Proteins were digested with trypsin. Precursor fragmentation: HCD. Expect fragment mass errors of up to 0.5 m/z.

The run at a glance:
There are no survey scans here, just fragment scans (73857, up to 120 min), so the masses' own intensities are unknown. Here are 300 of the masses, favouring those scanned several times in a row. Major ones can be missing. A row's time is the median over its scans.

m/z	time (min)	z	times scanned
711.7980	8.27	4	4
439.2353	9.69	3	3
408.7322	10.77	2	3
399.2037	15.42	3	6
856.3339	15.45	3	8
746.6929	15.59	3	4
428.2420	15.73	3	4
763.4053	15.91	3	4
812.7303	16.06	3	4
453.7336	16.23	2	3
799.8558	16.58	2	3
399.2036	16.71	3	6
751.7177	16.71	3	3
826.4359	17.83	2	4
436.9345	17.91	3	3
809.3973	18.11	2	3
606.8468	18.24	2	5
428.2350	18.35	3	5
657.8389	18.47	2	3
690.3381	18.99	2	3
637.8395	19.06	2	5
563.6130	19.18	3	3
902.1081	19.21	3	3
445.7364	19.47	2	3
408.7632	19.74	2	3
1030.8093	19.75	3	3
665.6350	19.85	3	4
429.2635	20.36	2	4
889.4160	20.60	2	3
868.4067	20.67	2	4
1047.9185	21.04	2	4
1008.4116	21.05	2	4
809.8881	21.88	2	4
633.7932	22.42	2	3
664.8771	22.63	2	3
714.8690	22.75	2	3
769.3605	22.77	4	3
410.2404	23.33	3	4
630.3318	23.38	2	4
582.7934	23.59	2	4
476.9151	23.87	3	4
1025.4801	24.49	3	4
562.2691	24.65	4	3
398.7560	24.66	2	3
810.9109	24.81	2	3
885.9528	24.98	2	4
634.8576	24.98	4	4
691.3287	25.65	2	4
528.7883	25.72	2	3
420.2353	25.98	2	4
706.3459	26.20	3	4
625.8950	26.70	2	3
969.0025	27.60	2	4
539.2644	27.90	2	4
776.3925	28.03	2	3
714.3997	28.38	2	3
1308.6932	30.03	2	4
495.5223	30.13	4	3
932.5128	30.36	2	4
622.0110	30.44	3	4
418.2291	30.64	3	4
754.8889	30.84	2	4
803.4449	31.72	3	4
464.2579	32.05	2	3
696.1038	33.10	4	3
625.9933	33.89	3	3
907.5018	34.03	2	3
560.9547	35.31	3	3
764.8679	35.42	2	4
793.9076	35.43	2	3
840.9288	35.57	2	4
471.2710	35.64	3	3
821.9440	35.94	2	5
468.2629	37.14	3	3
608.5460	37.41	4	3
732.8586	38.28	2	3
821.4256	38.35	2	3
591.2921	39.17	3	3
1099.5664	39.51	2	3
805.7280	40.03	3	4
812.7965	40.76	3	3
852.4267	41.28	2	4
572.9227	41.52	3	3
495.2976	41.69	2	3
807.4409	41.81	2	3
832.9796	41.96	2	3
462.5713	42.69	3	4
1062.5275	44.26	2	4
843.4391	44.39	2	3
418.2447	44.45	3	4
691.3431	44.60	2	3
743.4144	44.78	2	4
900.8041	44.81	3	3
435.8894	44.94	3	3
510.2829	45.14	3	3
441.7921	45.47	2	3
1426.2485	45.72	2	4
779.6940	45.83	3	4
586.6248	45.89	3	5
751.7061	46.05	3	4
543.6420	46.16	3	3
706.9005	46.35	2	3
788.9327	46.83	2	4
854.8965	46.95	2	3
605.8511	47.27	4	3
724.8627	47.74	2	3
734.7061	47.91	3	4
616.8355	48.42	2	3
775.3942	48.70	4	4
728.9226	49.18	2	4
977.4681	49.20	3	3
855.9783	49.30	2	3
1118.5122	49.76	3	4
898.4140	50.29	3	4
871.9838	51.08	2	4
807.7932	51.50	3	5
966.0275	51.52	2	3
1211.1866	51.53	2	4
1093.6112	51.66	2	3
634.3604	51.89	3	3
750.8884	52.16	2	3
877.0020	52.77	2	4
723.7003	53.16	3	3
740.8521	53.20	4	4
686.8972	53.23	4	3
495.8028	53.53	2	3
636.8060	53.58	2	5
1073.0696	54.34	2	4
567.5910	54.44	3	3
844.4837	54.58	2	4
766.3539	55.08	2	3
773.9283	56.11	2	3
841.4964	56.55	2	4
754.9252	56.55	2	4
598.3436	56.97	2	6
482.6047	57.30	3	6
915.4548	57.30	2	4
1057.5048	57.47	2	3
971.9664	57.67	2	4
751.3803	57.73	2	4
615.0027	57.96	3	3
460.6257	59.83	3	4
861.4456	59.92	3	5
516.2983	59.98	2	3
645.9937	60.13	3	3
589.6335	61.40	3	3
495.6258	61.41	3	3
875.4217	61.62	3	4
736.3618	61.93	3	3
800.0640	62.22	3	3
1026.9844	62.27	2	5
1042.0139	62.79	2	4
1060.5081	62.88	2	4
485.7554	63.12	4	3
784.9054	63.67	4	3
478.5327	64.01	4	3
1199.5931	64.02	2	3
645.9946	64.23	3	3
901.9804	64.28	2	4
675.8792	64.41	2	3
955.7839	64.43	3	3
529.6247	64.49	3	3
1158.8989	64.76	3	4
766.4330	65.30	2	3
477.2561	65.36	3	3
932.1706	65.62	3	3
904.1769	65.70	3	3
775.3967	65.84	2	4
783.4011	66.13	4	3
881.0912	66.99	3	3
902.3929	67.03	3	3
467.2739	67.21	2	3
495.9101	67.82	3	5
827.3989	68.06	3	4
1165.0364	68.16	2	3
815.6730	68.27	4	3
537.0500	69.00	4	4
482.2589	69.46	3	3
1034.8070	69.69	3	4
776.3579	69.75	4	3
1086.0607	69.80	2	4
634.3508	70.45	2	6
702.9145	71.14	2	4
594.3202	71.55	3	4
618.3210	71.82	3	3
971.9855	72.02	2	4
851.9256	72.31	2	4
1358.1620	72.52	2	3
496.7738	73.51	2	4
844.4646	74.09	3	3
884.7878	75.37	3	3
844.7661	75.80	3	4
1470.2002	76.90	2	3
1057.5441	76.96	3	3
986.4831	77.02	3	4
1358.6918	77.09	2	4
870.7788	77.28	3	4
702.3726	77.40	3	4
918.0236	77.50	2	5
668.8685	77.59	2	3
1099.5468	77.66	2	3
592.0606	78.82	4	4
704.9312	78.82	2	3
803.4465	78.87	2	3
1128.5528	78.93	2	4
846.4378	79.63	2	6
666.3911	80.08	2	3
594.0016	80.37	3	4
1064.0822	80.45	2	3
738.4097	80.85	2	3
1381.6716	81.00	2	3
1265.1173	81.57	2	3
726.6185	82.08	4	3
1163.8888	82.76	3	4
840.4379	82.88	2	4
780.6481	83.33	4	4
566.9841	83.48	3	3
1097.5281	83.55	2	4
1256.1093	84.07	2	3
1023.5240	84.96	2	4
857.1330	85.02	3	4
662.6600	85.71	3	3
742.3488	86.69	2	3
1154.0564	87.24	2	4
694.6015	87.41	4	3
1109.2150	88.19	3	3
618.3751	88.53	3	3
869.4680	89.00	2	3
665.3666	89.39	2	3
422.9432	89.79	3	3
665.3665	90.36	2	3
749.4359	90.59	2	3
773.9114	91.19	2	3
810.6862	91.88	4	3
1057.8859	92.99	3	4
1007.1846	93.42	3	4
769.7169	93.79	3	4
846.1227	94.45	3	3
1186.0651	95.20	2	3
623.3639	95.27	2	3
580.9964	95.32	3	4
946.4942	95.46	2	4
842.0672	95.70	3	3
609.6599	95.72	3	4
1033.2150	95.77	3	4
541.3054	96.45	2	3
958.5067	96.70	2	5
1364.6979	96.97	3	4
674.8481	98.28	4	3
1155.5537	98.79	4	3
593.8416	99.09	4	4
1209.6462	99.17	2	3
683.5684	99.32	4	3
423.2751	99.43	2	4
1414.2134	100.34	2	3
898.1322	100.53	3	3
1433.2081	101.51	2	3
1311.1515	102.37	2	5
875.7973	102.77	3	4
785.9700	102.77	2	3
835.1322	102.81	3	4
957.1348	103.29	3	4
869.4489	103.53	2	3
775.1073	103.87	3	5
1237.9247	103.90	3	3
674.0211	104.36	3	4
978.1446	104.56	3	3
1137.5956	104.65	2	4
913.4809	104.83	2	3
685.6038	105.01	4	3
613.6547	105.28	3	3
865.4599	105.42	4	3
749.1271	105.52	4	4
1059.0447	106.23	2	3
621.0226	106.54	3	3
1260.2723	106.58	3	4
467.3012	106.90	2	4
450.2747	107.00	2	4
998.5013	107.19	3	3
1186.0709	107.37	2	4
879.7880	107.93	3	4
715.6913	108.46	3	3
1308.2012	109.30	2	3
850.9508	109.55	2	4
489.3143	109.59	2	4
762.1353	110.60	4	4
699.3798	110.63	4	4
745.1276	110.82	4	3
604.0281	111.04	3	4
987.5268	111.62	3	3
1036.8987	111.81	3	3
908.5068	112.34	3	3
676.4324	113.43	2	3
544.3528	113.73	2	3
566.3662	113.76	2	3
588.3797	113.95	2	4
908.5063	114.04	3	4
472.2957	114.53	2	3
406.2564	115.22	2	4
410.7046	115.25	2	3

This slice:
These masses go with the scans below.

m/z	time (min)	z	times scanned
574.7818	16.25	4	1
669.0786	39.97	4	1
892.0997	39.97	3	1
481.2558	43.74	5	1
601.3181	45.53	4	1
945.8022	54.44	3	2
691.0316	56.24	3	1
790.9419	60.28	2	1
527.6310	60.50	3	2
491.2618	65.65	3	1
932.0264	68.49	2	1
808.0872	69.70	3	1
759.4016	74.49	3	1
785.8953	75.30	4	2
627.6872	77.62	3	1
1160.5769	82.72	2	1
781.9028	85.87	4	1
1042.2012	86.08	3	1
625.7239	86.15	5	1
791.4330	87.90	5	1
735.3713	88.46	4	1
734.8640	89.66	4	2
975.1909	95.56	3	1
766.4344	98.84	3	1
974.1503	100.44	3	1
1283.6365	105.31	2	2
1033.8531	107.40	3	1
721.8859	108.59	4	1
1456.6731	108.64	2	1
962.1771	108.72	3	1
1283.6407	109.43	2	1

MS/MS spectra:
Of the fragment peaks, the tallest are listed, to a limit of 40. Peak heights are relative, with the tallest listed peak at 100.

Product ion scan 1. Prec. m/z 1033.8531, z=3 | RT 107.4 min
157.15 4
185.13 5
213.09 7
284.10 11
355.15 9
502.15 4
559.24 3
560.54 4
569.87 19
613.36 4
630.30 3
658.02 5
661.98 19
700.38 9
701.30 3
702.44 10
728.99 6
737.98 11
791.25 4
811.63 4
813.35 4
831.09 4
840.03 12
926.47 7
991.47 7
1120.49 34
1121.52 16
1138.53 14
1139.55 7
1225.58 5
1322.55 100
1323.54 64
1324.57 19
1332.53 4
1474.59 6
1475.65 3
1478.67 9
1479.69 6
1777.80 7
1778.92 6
Labelled peaks: 700.38 -> y5 | 926.47 -> y7 | 1138.53 -> y9 | 569.87 -> y9^2 | 1225.58 -> y10 | 613.36 -> y10^2 | 1322.55 -> y11 | 661.98 -> y11^2 | 1478.67 -> y13 | 791.25 -> b7 | 991.47 -> b9 | 1120.49 -> b10 | 1332.53 -> b12 | 702.44 -> b13^2 | 1474.59 -> b14 | 737.98 -> b14^2 | 811.63 -> b15^2 | 1777.80 -> b17 | 157.15 -> y1-H2O | 728.99 -> b14-H2O^2 | 840.03 -> b16^2 or y15-H2O^2 | 701.30 -> y5 13C | 1139.55 -> y9 13C | 1323.54 -> y11 13C | 1475.65 -> b14 13C | 1778.92 -> b17 13C
Candidate: [+42.0106]-VGDKTTFSLEPDAAFGVPSPDLIQYFSR
Posterior probability: 40%
Runners-up: VGDK[+42.0106]TTFSLEPDAAFGVPSPDLIQYFSR (confidence 20%)
The peaks do not settle the modification site.

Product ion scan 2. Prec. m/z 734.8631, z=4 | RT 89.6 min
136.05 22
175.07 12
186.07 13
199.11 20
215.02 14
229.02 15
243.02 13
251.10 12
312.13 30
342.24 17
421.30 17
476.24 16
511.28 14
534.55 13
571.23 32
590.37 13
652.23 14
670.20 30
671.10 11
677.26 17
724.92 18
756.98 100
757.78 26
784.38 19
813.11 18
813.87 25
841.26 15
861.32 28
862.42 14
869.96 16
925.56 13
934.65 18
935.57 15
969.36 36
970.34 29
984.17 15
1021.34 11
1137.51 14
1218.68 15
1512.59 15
Labelled peaks: 175.07 -> y1 | 312.13 -> y2 | 677.26 -> y5 | 861.32 -> y7 | 1137.51 -> y9 | 1512.59 -> y12 | 756.98 -> y12^2 | 813.87 -> y13^2 | 869.96 -> y14^2 | 934.65 -> y15^2 | 984.17 -> y16^2 | 1218.68 -> y21^2 | 251.10 -> b4^2 | 571.23 -> b5 | 670.20 -> b6 | 784.38 -> b7 | 841.26 -> b8 | 421.30 -> b8^2 | 969.36 -> b9 | 534.55 -> b10^2 | 925.56 -> y15-H2O^2 | 652.23 -> b6-H2O | 590.37 -> y4 or b11-H2O^2 | 136.05 -> imm(Y) | 671.10 -> b6 13C | 862.42 -> y7 13C
Candidate: DRPMAVNGQVEILPM[+15.9949]MYLALSYDHR at M+1
Posterior probability: 90%

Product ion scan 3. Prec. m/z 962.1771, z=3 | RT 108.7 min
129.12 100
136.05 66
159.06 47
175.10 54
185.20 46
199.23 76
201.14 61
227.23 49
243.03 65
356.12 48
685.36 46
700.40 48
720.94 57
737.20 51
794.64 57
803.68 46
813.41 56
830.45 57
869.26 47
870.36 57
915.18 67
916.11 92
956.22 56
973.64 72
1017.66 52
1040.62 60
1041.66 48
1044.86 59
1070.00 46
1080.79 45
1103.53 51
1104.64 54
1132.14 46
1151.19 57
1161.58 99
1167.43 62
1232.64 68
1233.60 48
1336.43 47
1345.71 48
Labelled peaks: 175.10 -> y1 | 973.64 -> y9 | 1104.64 -> y10 | 1161.58 -> y11 | 1232.64 -> y12 | 1345.71 -> y13 | 700.40 -> b6 | 813.41 -> b7 | 720.94 -> b13^2 | 1233.60 -> y12 13C
Candidate: ARIDEDLKNQAADVLAGMGLTISDLVR
Posterior probability: 90%

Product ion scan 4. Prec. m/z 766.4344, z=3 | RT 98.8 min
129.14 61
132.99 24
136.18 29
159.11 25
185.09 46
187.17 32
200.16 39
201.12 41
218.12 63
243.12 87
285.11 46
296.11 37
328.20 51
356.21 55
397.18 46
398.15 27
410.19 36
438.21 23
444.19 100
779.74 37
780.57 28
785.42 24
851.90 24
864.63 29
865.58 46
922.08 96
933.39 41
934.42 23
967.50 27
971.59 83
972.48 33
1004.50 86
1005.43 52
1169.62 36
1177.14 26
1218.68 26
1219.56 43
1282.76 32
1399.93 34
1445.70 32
Labelled peaks: 218.12 -> y2 | 444.19 -> y4 | 1169.62 -> y10 | 1282.76 -> y11 | 1445.70 -> y12 | 779.74 -> y13^2 | 922.08 -> y16^2 | 971.59 -> y17^2 | 243.12 -> b3 | 356.21 -> b4 | 200.16 -> y2-H2O | 201.12 -> y2-NH3 | 438.21 -> b5-NH3 | 129.14 -> b2 or y1-H2O | 967.50 -> b18-H2O^2 or b18-NH3^2 | 136.18 -> imm(Y)
Candidate: GANLVNGLLYIDLERVIPEAK
Posterior probability: 99%

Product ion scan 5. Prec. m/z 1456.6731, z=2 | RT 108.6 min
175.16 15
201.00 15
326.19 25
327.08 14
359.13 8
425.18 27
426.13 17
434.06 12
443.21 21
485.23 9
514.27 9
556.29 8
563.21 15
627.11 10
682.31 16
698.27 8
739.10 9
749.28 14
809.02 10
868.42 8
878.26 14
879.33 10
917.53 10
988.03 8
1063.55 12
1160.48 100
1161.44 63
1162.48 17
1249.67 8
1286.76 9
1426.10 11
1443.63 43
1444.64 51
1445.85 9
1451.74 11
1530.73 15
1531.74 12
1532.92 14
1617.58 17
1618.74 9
Labelled peaks: 175.16 -> y1 | 434.06 -> y4 | 563.21 -> y5 | 749.28 -> y6 | 878.26 -> y7 | 1063.55 -> y9 | 1160.48 -> y10 | 1443.63 -> y12 | 1530.73 -> y13 | 1617.58 -> y14 | 443.21 -> b4 | 556.29 -> b5 | 326.19 -> b3-H2O | 425.18 -> b4-H2O | 682.31 -> b7-H2O | 868.42 -> b8-H2O | 1451.74 -> b13-NH3 | 879.33 -> y7 13C | 1161.44 -> y10 13C | 1531.74 -> y13 13C | 1618.74 -> y14 13C
Candidate: ELTVIGSWMNYSSPWPGQEWETASR at M+1
Posterior probability: 98%

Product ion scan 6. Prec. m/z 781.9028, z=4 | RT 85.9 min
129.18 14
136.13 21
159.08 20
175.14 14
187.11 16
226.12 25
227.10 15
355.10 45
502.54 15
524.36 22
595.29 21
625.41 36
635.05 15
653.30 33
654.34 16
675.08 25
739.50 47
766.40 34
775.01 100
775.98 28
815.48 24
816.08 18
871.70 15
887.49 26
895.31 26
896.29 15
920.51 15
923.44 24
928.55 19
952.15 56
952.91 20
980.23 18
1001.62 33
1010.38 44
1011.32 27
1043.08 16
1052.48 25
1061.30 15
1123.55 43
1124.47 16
Labelled peaks: 175.14 -> y1 | 524.36 -> y4 | 653.30 -> y5 | 766.40 -> y6 | 895.31 -> y7 | 1010.38 -> y8 | 1123.55 -> y9 | 1061.30 -> y18^2 | 625.41 -> b10^2 | 675.08 -> b11^2 | 739.50 -> b12^2 | 775.01 -> b13^2 | 887.49 -> b15^2 | 952.15 -> b16^2 | 635.05 -> b16^3 | 1001.62 -> b17^2 | 1052.48 -> y18-NH3^2 or y18-H2O^2 | 136.13 -> imm(Y) | 654.34 -> y5 13C | 896.29 -> y7 13C | 1011.32 -> y8 13C | 1124.47 -> y9 13C
Candidate: LHK[+42.0106]AHYVLMNVEAPQEVIDELETTFR
Posterior probability: 85%

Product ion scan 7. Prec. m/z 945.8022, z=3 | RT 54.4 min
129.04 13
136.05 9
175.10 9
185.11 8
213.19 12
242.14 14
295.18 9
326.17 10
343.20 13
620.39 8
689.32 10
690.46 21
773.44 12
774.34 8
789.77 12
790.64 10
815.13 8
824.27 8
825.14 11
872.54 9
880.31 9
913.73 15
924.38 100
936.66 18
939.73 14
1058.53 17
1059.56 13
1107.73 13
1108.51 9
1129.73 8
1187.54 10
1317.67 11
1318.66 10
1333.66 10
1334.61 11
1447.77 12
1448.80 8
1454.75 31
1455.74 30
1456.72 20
Labelled peaks: 690.46 -> y5 | 913.73 -> y16^2 | 242.14 -> b3 | 880.31 -> b9 | 129.04 -> y1-H2O | 939.73 -> parent-H2O^3 | 136.05 -> imm(Y)
Candidate: GPSLSHVDSEAHSLVAARDSQHRSYK at M+1
Posterior probability: 60%

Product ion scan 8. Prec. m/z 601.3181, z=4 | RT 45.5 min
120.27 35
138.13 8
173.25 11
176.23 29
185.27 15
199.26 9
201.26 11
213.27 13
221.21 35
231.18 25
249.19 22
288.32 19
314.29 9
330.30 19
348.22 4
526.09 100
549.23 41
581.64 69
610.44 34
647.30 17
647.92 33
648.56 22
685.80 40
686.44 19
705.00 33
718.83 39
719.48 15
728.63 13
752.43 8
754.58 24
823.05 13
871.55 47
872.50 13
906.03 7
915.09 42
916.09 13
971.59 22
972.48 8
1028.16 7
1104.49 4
Labelled peaks: 288.32 -> y2 | 647.92 -> y10^2 | 705.00 -> y11^2 | 754.58 -> y12^2 | 823.05 -> y13^2 | 549.23 -> y13^3 | 871.55 -> y14^2 | 581.64 -> y14^3 | 915.09 -> y15^2 | 971.59 -> y16^2 | 1028.16 -> y17^2 | 685.80 -> y17^3 | 718.83 -> y18^3 | 752.43 -> y19^3 | 249.19 -> b2 | 348.22 -> b3 | 906.03 -> y15-H2O^2 | 330.30 -> b3-H2O | 221.21 -> a2 | 231.18 -> b2-H2O or b4^2 | 120.27 -> imm(F)
Candidate: FTVLISPHVNKDARDQ[+0.9840]YEIR
Posterior probability: 35%
Runners-up: FTVLISPHVN[+0.9840]KDARDQYEIR (confidence 35%)
The peaks do not settle the modification site.

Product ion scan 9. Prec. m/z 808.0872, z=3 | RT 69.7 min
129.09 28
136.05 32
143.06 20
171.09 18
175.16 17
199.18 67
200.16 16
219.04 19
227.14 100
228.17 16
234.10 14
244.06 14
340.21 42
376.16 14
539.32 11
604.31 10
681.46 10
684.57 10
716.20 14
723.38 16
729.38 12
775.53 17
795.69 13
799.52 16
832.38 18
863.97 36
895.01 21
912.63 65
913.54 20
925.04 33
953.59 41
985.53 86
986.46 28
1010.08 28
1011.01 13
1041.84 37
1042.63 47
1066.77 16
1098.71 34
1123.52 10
Labelled peaks: 234.10 -> y2 | 376.16 -> y4 | 539.32 -> y5 | 681.46 -> y7 | 863.97 -> y17^2 | 985.53 -> y20^2 | 1041.84 -> y21^2 | 1098.71 -> y22^2 | 227.14 -> b2 | 340.21 -> b3 | 684.57 -> b13^2 | 129.09 -> y1-H2O | 199.18 -> a2 | 136.05 -> imm(Y)
Candidate: ILIIGSVN[+0.9840]GDRMPVAGM[+15.9949]AAYAASK
Posterior probability: 40%

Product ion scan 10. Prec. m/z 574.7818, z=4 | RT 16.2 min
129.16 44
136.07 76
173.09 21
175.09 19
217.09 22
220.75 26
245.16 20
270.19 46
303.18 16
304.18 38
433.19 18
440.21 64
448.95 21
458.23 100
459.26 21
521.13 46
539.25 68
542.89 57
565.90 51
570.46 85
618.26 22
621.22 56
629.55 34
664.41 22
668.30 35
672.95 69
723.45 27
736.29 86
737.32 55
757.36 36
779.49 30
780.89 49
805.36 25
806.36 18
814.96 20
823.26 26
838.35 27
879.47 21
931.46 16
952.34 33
Labelled peaks: 175.09 -> y1 | 629.55 -> y11^2 | 780.89 -> y14^2 | 931.46 -> y16^2 | 621.22 -> b5 | 736.29 -> b6 | 823.26 -> b7 | 664.41 -> y12-H2O^2 | 805.36 -> b7-H2O | 173.09 -> a2 | 270.19 -> a3 | 838.35 -> y15^2 or y7-H2O | 570.46 -> parent-H2O^4
Candidate: SLPHWN[+0.9840]SQSSMPSTPDLRVR
Posterior probability: 90%

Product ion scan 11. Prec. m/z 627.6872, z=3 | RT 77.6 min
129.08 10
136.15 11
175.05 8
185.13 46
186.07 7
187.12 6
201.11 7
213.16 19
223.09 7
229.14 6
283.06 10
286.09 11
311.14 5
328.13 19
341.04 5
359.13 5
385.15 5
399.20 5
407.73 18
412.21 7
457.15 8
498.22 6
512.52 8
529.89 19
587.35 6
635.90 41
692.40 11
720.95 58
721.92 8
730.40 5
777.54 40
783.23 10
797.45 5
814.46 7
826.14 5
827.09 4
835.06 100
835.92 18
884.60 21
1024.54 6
Labelled peaks: 175.05 -> y1 | 814.46 -> y7 | 407.73 -> y7^2 | 529.89 -> y9^2 | 587.35 -> y10^2 | 635.90 -> y11^2 | 692.40 -> y12^2 | 720.95 -> y13^2 | 777.54 -> y14^2 | 835.06 -> y15^2 | 884.60 -> y16^2 | 213.16 -> b2 | 328.13 -> b3 | 498.22 -> b5 | 412.21 -> b8^2 | 797.45 -> y7-NH3 | 185.13 -> a2
Candidate: IVDLGLPDEDGLSLIRR
Posterior probability: 99%

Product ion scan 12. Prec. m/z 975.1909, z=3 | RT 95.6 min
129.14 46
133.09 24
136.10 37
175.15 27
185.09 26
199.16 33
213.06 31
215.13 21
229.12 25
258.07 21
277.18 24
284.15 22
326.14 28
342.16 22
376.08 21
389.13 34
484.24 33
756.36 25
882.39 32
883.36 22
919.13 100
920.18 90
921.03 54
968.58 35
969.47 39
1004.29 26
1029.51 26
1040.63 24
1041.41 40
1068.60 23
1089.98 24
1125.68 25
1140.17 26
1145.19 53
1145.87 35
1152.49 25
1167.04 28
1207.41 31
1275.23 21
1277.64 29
Labelled peaks: -
Candidate: no confident match

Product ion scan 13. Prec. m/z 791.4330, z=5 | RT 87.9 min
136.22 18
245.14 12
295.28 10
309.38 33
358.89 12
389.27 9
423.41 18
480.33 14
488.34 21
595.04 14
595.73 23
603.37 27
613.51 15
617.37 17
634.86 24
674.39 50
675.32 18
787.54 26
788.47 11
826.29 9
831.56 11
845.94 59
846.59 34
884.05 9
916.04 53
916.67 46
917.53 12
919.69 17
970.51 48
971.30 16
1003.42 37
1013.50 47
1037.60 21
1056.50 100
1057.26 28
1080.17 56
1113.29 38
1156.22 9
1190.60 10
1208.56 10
Labelled peaks: 389.27 -> y3 | 488.34 -> y4 | 245.14 -> y4^2 | 603.37 -> y5 | 674.39 -> y6 | 787.54 -> y7 | 916.67 -> y8 | 1208.56 -> y10 | 1003.42 -> y26^3 | 1080.17 -> y28^3 | 1113.29 -> y29^3 | 480.33 -> b4 | 617.37 -> b5 | 309.38 -> b5^2 | 358.89 -> b6^2 | 423.41 -> b7^2 | 884.05 -> b15^2 | 919.69 -> b16^2 | 845.94 -> b22^3 | 916.04 -> b24^3 | 970.51 -> b25^3 | 1013.50 -> b26^3 | 1056.50 -> b27^3 | 1156.22 -> b30^3 | 1190.60 -> y10-H2O | 136.22 -> imm(Y) | 675.32 -> y6 13C | 788.47 -> y7 13C | 917.53 -> y8 13C
Candidate: RPLLHVETPPREVLEALANERNPLYEEIADVTIR
Posterior probability: 90%

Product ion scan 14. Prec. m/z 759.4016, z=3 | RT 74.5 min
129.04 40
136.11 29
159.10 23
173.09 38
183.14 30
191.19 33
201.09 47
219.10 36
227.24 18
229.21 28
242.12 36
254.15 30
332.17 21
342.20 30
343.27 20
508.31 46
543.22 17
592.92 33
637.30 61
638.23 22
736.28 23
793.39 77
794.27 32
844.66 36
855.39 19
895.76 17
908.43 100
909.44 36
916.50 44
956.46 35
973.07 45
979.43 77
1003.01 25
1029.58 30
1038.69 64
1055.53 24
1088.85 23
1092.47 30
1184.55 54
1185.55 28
Labelled peaks: -
Candidate: none found

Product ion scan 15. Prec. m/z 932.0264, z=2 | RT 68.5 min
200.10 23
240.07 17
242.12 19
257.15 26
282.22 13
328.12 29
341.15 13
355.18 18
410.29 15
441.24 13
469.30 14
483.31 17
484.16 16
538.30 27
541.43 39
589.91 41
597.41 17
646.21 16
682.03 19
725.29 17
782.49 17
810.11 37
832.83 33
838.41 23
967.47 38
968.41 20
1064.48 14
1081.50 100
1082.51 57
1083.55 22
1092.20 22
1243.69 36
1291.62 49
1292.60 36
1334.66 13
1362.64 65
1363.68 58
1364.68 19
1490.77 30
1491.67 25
Labelled peaks: 782.49 -> y7 | 341.15 -> b3 | 469.30 -> b4 | 597.41 -> b5 | 725.29 -> b6 | 838.41 -> b7 | 967.47 -> b8 | 1081.50 -> b9 | 541.43 -> b9^2 | 589.91 -> b10^2 | 1291.62 -> b11 | 646.21 -> b11^2 | 1362.64 -> b12 | 682.03 -> b12^2 | 1490.77 -> b13 | 810.11 -> b14^2 | 355.18 -> y3-H2O | 483.31 -> y4-H2O | 1064.48 -> b9-NH3 | 200.10 -> a2 | 441.24 -> a4 | 1334.66 -> a12 | 968.41 -> b8 13C | 1082.51 -> b9 13C | 1292.60 -> b11 13C | 1363.68 -> b12 13C | 1491.67 -> b13 13C
Candidate: RAIQQQIENPLAQQIL
Posterior probability: 99%

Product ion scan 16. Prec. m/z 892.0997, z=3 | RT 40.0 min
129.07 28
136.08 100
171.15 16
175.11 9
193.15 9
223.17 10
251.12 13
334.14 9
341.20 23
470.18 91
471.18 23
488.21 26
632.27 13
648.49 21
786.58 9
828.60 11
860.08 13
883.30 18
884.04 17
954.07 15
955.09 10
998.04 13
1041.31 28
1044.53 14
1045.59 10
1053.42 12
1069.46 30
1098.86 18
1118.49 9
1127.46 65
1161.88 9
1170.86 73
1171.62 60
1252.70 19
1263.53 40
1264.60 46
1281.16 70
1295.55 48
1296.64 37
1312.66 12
Labelled peaks: 648.49 -> y5 | 1264.60 -> y10 | 998.04 -> y17^2 | 1041.31 -> y18^2 | 1098.86 -> y19^2 | 1127.46 -> y20^2 | 1170.86 -> y21^2 | 1252.70 -> y22^2 | 1281.16 -> y23^2 | 171.15 -> b2 | 334.14 -> b3 | 129.07 -> y1-H2O | 1069.46 -> b20-H2O^2 | 136.08 -> imm(Y)
Candidate: IGYSGDSSSDISLKPLNYEQ[+0.9840]KDEK
Posterior probability: 25%
Runners-up: IGYSGDSSSDISLKPLN[+0.9840]YEQKDEK (confidence 20%); IGYSGDSSSDISLKPLNYEQKDEK at M+1 (confidence 10%)

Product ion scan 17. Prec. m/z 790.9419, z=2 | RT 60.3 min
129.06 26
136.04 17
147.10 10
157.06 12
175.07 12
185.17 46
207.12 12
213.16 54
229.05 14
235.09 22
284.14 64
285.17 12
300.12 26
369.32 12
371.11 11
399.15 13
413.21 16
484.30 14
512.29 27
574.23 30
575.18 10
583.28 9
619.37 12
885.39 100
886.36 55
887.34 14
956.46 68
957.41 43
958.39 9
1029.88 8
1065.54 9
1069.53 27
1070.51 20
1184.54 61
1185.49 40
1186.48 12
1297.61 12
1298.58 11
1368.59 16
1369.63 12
Labelled peaks: 175.07 -> y1 | 574.23 -> y4 | 885.39 -> y7 | 956.46 -> y8 | 1069.53 -> y9 | 1184.54 -> y10 | 1297.61 -> y11 | 1368.59 -> y12 | 213.16 -> b2 | 284.14 -> b3 | 512.29 -> b5 | 157.06 -> y1-H2O | 185.17 -> a2 | 369.32 -> a4 | 484.30 -> a5 | 136.04 -> imm(Y) | 575.18 -> y4 13C | 886.36 -> y7 13C | 957.41 -> y8 13C | 1070.51 -> y9 13C | 1185.49 -> y10 13C | 1298.58 -> y11 13C | 1369.63 -> y12 13C
Candidate: LVAIDIAPVDYHVR
Posterior probability: 99%

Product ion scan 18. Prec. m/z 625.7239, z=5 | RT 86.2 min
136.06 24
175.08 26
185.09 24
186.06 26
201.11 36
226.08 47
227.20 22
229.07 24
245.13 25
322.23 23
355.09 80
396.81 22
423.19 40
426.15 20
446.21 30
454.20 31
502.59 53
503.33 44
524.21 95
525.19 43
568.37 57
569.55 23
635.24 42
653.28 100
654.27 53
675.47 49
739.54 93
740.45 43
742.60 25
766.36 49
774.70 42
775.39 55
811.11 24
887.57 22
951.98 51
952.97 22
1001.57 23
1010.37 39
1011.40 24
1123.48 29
The same neutral mass as scan 6, in a different charge state and at about the same time. The peaks in common include scan 6's b16^2, b17^2, y1, y4, y5, y6, y8 and y9.
Labelled peaks: 175.08 -> y1 | 322.23 -> y2 | 423.19 -> y3 | 524.21 -> y4 | 653.28 -> y5 | 766.36 -> y6 | 1010.37 -> y8 | 1123.48 -> y9 | 396.81 -> b6^2 | 446.21 -> b7^2 | 568.37 -> b9^2 | 739.54 -> b12^2 | 774.70 -> b13^2 | 887.57 -> b15^2 | 951.98 -> b16^2 | 1001.57 -> b17^2 | 635.24 -> b16^3 or y5-H2O | 136.06 -> imm(Y) | 525.19 -> y4 13C | 654.27 -> y5 13C | 1011.40 -> y8 13C
Candidate: LHK[+42.0106]AHYVLMNVEAPQEVIDELETTFR
Posterior probability: 80%
Runners-up: [+42.0106]-LHKAHYVLMNVEAPQEVIDELETTFR (confidence 5%)
The peaks do not settle the modification site.

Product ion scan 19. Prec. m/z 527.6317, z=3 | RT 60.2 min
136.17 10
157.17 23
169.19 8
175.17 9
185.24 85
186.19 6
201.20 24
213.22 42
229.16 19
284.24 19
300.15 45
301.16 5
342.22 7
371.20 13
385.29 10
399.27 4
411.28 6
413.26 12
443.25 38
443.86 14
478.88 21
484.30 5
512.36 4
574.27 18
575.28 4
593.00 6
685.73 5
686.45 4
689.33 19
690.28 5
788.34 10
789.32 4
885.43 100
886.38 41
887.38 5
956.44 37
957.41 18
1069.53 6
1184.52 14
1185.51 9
The same neutral mass as scan 17, in a different charge state and at about the same time. The peaks in common include that scan's b3, b5, y1, y4, y7, y8, y9 and y10.
Labelled peaks: 175.17 -> y1 | 411.28 -> y3 | 574.27 -> y4 | 689.33 -> y5 | 788.34 -> y6 | 885.43 -> y7 | 443.25 -> y7^2 | 956.44 -> y8 | 478.88 -> y8^2 | 1069.53 -> y9 | 1184.52 -> y10 | 593.00 -> y10^2 | 213.22 -> b2 | 284.24 -> b3 | 512.36 -> b5 | 157.17 -> y1-H2O | 185.24 -> a2 | 136.17 -> imm(Y) | 575.28 -> y4 13C | 690.28 -> y5 13C | 789.32 -> y6 13C | 886.38 -> y7 13C | 957.41 -> y8 13C | 1185.51 -> y10 13C
Candidate: LVAIDIAPVDYHVR
Posterior probability: 99%

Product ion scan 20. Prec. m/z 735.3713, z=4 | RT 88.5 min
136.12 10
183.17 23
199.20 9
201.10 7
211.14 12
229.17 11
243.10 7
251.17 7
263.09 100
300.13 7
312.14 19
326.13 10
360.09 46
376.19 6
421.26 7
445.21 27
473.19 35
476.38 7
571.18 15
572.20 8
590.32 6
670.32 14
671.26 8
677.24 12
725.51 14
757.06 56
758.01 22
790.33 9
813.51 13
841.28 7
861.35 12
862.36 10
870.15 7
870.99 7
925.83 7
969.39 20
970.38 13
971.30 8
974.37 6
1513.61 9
Labelled peaks: 312.14 -> y2 | 590.32 -> y4 | 677.24 -> y5 | 790.33 -> y6 | 861.35 -> y7 | 974.37 -> y8 | 757.06 -> y12^2 | 813.51 -> y13^2 | 870.15 -> y14^2 | 571.18 -> b5 | 670.32 -> b6 | 136.12 -> imm(Y)
Candidate: DRPMAVDGKVEILPM[+15.9949]MYLALSYDHR at M+2
Posterior probability: 50%
Runners-up: DRPMAVDGKVEILPMM[+15.9949]YLALSYDHR at M+2 (confidence 45%)
The peaks do not settle the modification site.

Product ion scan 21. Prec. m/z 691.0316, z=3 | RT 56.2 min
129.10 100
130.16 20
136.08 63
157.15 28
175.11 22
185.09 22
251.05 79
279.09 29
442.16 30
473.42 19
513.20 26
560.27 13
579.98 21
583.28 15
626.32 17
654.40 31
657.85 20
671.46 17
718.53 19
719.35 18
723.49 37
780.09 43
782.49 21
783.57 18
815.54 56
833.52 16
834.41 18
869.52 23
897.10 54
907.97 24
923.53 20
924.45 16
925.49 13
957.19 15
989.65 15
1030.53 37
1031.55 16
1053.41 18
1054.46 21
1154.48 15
Labelled peaks: 1030.53 -> y9 | 579.98 -> y10^2 | 657.85 -> y12^2 | 723.49 -> y13^2 | 780.09 -> y14^2 | 815.54 -> y15^2 | 897.10 -> y16^2 | 279.09 -> b2 | 442.16 -> b3 | 513.20 -> b4 | 626.32 -> b5 | 129.10 -> y1-H2O | 251.05 -> a2 | 136.08 -> imm(Y) | 1031.55 -> y9 13C
Candidate: DYYAIMGVKPTDDLKTIK
Posterior probability: 90%

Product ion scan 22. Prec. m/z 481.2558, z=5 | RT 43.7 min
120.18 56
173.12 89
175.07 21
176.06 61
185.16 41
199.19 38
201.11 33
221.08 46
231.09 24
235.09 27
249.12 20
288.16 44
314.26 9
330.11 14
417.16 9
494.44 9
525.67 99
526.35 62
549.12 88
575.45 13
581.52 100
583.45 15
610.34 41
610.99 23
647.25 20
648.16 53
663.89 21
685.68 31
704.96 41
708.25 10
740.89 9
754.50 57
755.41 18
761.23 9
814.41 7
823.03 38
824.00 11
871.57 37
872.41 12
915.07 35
Labelled peaks: 175.07 -> y1 | 288.16 -> y2 | 417.16 -> y3 | 708.25 -> y5 | 583.45 -> y9^2 | 647.25 -> y10^2 | 704.96 -> y11^2 | 754.50 -> y12^2 | 823.03 -> y13^2 | 549.12 -> y13^3 | 871.57 -> y14^2 | 581.52 -> y14^3 | 915.07 -> y15^2 | 648.16 -> y16^3 | 685.68 -> y17^3 | 249.12 -> b2 | 330.11 -> b3-H2O | 221.08 -> a2 | 231.09 -> b2-H2O or b4^2 | 610.34 -> y15^3 or b11-H2O^2 | 120.18 -> imm(F)
Candidate: FTVLISPHVN[+0.9840]KDARDQYEIR
Posterior probability: 80%
Runners-up: FTVLISPHVNKDARDQ[+0.9840]YEIR (confidence 10%)
The peaks do not settle the modification site.

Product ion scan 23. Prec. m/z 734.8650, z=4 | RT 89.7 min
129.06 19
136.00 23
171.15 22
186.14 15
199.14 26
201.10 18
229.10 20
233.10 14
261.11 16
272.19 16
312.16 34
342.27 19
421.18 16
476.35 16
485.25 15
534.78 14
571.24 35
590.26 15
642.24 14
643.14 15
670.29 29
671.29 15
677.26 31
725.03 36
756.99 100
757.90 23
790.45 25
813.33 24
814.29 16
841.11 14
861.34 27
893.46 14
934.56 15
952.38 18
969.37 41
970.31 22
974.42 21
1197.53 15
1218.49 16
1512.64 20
Labelled peaks: 312.16 -> y2 | 590.26 -> y4 | 677.26 -> y5 | 790.45 -> y6 | 861.34 -> y7 | 974.42 -> y8 | 1512.64 -> y12 | 756.99 -> y12^2 | 934.56 -> y15^2 | 1218.49 -> y21^2 | 272.19 -> b2 | 571.24 -> b5 | 670.29 -> b6 | 421.18 -> b8^2 | 969.37 -> b9 | 485.25 -> b9^2 | 534.78 -> b10^2 | 1197.53 -> b11 | 952.38 -> b9-NH3 | 813.33 -> y13^2 or a8 | 136.00 -> imm(Y) | 671.29 -> b6 13C | 970.31 -> b9 13C
Candidate: DRPMAVNGQVEILPM[+15.9949]MYLALSYDHR at M+1
Posterior probability: 90%

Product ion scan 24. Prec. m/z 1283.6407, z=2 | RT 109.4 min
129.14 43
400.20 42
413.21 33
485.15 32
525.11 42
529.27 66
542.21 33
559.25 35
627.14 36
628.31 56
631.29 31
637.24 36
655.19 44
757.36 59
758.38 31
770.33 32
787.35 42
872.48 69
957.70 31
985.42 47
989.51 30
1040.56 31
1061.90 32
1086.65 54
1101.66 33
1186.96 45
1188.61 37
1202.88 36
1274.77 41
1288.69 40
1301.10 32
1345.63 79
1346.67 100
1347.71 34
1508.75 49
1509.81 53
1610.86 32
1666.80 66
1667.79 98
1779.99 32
Labelled peaks: 529.27 -> y4 | 628.31 -> y5 | 757.36 -> y6 | 872.48 -> y7 | 985.42 -> y8 | 1086.65 -> y9 | 1288.69 -> y11 | 1345.63 -> y12 | 1508.75 -> y13 | 1666.80 -> y15 | 1779.99 -> y16 | 559.25 -> b6 | 787.35 -> b8 | 542.21 -> b6-NH3 | 655.19 -> b7-NH3 | 770.33 -> b8-NH3 | 1274.77 -> parent-H2O^2 | 758.38 -> y6 13C | 1509.81 -> y13 13C
Candidate: GNNGDTLDLGTYGTTTLDEVRQII
Posterior probability: 99%

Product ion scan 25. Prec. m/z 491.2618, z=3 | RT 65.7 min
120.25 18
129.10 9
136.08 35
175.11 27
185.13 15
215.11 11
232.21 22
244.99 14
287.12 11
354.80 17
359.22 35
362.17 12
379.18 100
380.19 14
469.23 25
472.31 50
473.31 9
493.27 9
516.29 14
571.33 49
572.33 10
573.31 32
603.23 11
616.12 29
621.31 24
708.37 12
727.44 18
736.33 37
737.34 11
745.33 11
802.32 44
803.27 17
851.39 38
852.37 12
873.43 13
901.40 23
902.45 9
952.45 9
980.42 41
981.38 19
Labelled peaks: 175.11 -> y1 | 232.21 -> y2 | 379.18 -> y3 | 621.31 -> y5 | 736.33 -> y6 | 516.29 -> b4 | 573.31 -> b5 | 851.39 -> b7 | 980.42 -> b8 | 215.11 -> y2-NH3 | 362.17 -> y3-NH3 | 603.23 -> y5-H2O | 287.12 -> b2-NH3 or b5^2 | 136.08 -> imm(Y) | 380.19 -> y3 13C | 737.34 -> y6 13C | 852.37 -> b7 13C | 981.38 -> b8 13C
Candidate: FRIVGYDEIFGR
Posterior probability: 99%

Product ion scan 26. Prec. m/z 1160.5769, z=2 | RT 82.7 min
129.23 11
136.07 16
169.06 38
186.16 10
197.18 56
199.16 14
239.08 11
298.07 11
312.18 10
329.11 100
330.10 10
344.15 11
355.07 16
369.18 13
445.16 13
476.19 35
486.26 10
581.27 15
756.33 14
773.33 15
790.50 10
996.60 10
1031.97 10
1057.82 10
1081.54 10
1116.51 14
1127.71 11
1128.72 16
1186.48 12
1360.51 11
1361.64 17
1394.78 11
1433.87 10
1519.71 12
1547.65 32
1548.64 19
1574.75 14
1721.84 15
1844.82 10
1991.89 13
Labelled peaks: 329.11 -> y3 | 476.19 -> y4 | 773.33 -> y7 | 1186.48 -> y11 | 1574.75 -> y15 | 1721.84 -> y16 | 1361.64 -> b13 | 1547.65 -> b15 | 1844.82 -> b18 | 1991.89 -> b19 | 996.60 -> b19^2 | 312.18 -> y3-NH3 | 756.33 -> y7-NH3 | 581.27 -> b6-H2O | 1116.51 -> b11-H2O | 199.16 -> a2 | 1519.71 -> a15 | 1548.64 -> b15 13C
Candidate: LIDGTVFDSSVARGEPAEFPVN
Posterior probability: 90%

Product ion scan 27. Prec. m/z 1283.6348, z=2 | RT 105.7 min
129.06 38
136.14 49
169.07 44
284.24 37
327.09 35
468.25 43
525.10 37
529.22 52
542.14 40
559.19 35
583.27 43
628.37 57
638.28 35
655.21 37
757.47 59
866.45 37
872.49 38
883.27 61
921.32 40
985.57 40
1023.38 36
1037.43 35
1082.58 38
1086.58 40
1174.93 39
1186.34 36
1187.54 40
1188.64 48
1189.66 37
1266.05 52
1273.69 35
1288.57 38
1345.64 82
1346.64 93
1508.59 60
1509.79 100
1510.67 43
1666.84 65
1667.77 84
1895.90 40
Same precursor as scan 24, but 4 min earlier. Shared peaks include that scan's y6, y7, y8, y9, y11, y12, y13 and y15.
Labelled peaks: 529.22 -> y4 | 628.37 -> y5 | 757.47 -> y6 | 872.49 -> y7 | 985.57 -> y8 | 1086.58 -> y9 | 1187.54 -> y10 | 1288.57 -> y11 | 1345.64 -> y12 | 1508.59 -> y13 | 1666.84 -> y15 | 559.19 -> b6 | 542.14 -> b6-NH3 | 655.21 -> b7-NH3 | 883.27 -> b9-NH3 | 136.14 -> imm(Y)
Candidate: GNNGDTLDLGTYGTTTLDEVRQII
Posterior probability: 99%

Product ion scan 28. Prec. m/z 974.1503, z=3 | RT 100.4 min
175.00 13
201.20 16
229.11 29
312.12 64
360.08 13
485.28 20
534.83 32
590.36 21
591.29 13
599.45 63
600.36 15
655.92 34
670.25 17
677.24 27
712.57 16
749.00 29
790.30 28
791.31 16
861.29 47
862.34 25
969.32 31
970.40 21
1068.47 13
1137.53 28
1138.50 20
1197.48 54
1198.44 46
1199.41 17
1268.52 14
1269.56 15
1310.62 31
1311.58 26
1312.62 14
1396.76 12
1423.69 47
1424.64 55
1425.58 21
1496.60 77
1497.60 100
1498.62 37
Labelled peaks: 175.00 -> y1 | 312.12 -> y2 | 677.24 -> y5 | 790.30 -> y6 | 861.29 -> y7 | 1137.53 -> y9 | 1268.52 -> y10 | 1496.60 -> y12 | 749.00 -> y12^2 | 670.25 -> b6 | 969.32 -> b9 | 485.28 -> b9^2 | 534.83 -> b10^2 | 1197.48 -> b11 | 599.45 -> b11^2 | 1310.62 -> b12 | 655.92 -> b12^2 | 1423.69 -> b13 | 712.57 -> b13^2 | 590.36 -> y4 or b11-H2O^2 | 1068.47 -> b10 or y18^2 | 791.31 -> y6 13C | 862.34 -> y7 13C | 970.40 -> b9 13C | 1138.50 -> y9 13C | 1198.44 -> b11 13C | 1311.58 -> b12 13C
Candidate: DRPMAVNGQVEILPMMYLALSYDHR at M+1
Posterior probability: 90%

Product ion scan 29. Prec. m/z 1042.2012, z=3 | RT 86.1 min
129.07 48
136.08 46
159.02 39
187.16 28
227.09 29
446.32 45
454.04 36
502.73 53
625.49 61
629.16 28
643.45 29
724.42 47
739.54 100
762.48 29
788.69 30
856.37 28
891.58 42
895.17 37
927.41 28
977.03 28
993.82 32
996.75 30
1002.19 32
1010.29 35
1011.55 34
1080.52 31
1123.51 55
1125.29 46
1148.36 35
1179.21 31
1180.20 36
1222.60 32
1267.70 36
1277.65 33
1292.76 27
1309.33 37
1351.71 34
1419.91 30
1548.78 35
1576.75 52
Labelled peaks: 895.17 -> y7 | 1010.29 -> y8 | 1123.51 -> y9 | 1222.60 -> y10 | 1576.75 -> y13 | 788.69 -> y13^2 | 891.58 -> b7 | 446.32 -> b7^2 | 502.73 -> b8^2 | 625.49 -> b10^2 | 739.54 -> b12^2 | 1548.78 -> b13 | 1180.20 -> b20^2 | 629.16 -> b5 or b16-H2O^3 | 1351.71 -> y11 or b23^2 | 136.08 -> imm(Y)
Candidate: LHK[+42.0106]AHYVLMNVEAPQEVIDELETTFR
Posterior probability: 30%
Runners-up: [+42.0106]-LHKAHYVLMNVEAPQEVIDELETTFR (confidence 5%)
The peaks do not settle the modification site.

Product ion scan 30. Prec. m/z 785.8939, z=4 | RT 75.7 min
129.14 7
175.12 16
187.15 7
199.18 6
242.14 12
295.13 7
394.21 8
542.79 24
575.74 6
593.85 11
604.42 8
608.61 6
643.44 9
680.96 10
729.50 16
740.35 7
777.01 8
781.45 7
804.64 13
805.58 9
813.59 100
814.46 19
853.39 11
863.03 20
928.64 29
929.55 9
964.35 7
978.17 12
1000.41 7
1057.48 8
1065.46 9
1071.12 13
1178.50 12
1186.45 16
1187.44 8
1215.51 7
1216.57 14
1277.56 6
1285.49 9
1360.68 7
Labelled peaks: 175.12 -> y1 | 729.50 -> y6 | 813.59 -> y14^2 | 542.79 -> y14^3 | 863.03 -> y15^2 | 575.74 -> y15^3 | 928.64 -> y16^2 | 978.17 -> y17^2 | 1071.12 -> y19^2 | 964.35 -> y25^3 | 740.35 -> b6 | 853.39 -> b7 | 1000.41 -> b8 | 1057.48 -> b9 | 1186.45 -> b10 | 593.85 -> b10^2 | 1285.49 -> b11 | 643.44 -> b11^2 | 804.64 -> y14-H2O^2 | 781.45 -> parent-H2O^4 | 1187.44 -> b10 13C
Candidate: LHNMEDLFGEVMVPTEEVVEIRGGQRR
Posterior probability: 90%

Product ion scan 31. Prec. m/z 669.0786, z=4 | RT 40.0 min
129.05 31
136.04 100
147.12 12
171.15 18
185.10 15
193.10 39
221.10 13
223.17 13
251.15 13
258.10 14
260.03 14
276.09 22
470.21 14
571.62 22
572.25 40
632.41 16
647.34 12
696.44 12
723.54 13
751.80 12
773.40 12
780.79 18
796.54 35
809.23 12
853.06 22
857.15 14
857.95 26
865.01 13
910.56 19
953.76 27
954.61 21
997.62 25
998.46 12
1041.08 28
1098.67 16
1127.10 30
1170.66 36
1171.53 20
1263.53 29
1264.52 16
Labelled peaks: 147.12 -> y1 | 276.09 -> y2 | 260.03 -> y4^2 | 647.34 -> y5 | 470.21 -> y7^2 | 1263.53 -> y10 | 632.41 -> y10^2 | 696.44 -> y11^2 | 796.54 -> y13^2 | 853.06 -> y14^2 | 910.56 -> y15^2 | 953.76 -> y16^2 | 997.62 -> y17^2 | 1041.08 -> y18^2 | 1098.67 -> y19^2 | 1127.10 -> y20^2 | 751.80 -> y20^3 | 1170.66 -> y21^2 | 780.79 -> y21^3 | 171.15 -> b2 | 129.05 -> y1-H2O | 258.10 -> y2-H2O | 136.04 -> imm(Y) | 1264.52 -> y10 13C
Candidate: IGYSGDSSSDISLKPLNYEQKDEK
Posterior probability: 99%

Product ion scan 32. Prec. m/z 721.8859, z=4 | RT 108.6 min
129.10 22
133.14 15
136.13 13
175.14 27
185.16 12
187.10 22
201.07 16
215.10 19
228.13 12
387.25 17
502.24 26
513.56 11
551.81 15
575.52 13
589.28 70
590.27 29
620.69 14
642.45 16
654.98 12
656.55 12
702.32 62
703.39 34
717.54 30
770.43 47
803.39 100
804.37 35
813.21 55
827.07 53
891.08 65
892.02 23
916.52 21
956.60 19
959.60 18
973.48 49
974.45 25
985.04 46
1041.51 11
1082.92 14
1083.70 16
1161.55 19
Same neutral mass as scan 3, at another charge and at about the same time. The peaks in common include scan 3's b7, y1, y9 and y11.
Labelled peaks: 175.14 -> y1 | 387.25 -> y3 | 502.24 -> y4 | 589.28 -> y5 | 702.32 -> y6 | 803.39 -> y7 | 916.52 -> y8 | 973.48 -> y9 | 1161.55 -> y11 | 228.13 -> b2 | 813.21 -> b7 | 770.43 -> b14^2 | 827.07 -> b15^2 | 551.81 -> b15^3 | 575.52 -> b16^3 | 891.08 -> b17^2 | 956.60 -> b18^2 | 985.04 -> b19^2 | 1041.51 -> b20^2 | 1082.92 -> b21-H2O^2 | 717.54 -> parent-H2O^4 | 590.27 -> y5 13C | 703.39 -> y6 13C | 804.37 -> y7 13C | 974.45 -> y9 13C
Candidate: ARIDEDLKNQAADVLAGMGLTISDLVR
Posterior probability: 99%

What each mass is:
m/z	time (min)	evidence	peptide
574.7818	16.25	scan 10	SLPHWN[+0.9840]SQSSMPSTPDLRVR
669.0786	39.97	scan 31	IGYSGDSSSDISLKPLNYEQKDEK
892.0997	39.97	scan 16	IGYSGDSSSDISLKPLNYEQ[+0.9840]KDEK (only a guess)
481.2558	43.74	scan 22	FTVLISPHVN[+0.9840]KDARDQYEIR (site uncertain)
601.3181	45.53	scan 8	FTVLISPHVNKDARDQ[+0.9840]YEIR (only a guess)
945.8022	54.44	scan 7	GPSLSHVDSEAHSLVAARDSQHRSYK at M+1 (uncertain)
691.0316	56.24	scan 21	DYYAIMGVKPTDDLKTIK
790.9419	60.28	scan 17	LVAIDIAPVDYHVR
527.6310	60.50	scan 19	LVAIDIAPVDYHVR
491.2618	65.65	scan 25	FRIVGYDEIFGR
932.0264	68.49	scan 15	RAIQQQIENPLAQQIL
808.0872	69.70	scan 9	ILIIGSVN[+0.9840]GDRMPVAGM[+15.9949]AAYAASK (only a guess)
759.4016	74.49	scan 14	unknown
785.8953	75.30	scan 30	LHNMEDLFGEVMVPTEEVVEIRGGQRR
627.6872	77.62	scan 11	IVDLGLPDEDGLSLIRR
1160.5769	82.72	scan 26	LIDGTVFDSSVARGEPAEFPVN
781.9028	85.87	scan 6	LHK[+42.0106]AHYVLMNVEAPQEVIDELETTFR
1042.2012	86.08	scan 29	LHK[+42.0106]AHYVLMNVEAPQEVIDELETTFR (only a guess)
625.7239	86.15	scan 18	LHK[+42.0106]AHYVLMNVEAPQEVIDELETTFR (site uncertain)
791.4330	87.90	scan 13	RPLLHVETPPREVLEALANERNPLYEEIADVTIR
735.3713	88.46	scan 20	DRPMAVDGKVEILPM[+15.9949]MYLALSYDHR at M+2 (site uncertain)
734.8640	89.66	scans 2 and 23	DRPMAVNGQVEILPM[+15.9949]MYLALSYDHR at M+1
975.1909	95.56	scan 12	unknown
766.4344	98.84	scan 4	GANLVNGLLYIDLERVIPEAK
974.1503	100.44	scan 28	DRPMAVNGQVEILPMMYLALSYDHR at M+1
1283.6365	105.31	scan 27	GNNGDTLDLGTYGTTTLDEVRQII
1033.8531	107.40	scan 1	[+42.0106]-VGDKTTFSLEPDAAFGVPSPDLIQYFSR (only a guess)
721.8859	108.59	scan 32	ARIDEDLKNQAADVLAGMGLTISDLVR
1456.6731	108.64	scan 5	ELTVIGSWMNYSSPWPGQEWETASR at M+1
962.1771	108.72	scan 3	ARIDEDLKNQAADVLAGMGLTISDLVR
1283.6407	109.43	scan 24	GNNGDTLDLGTYGTTTLDEVRQII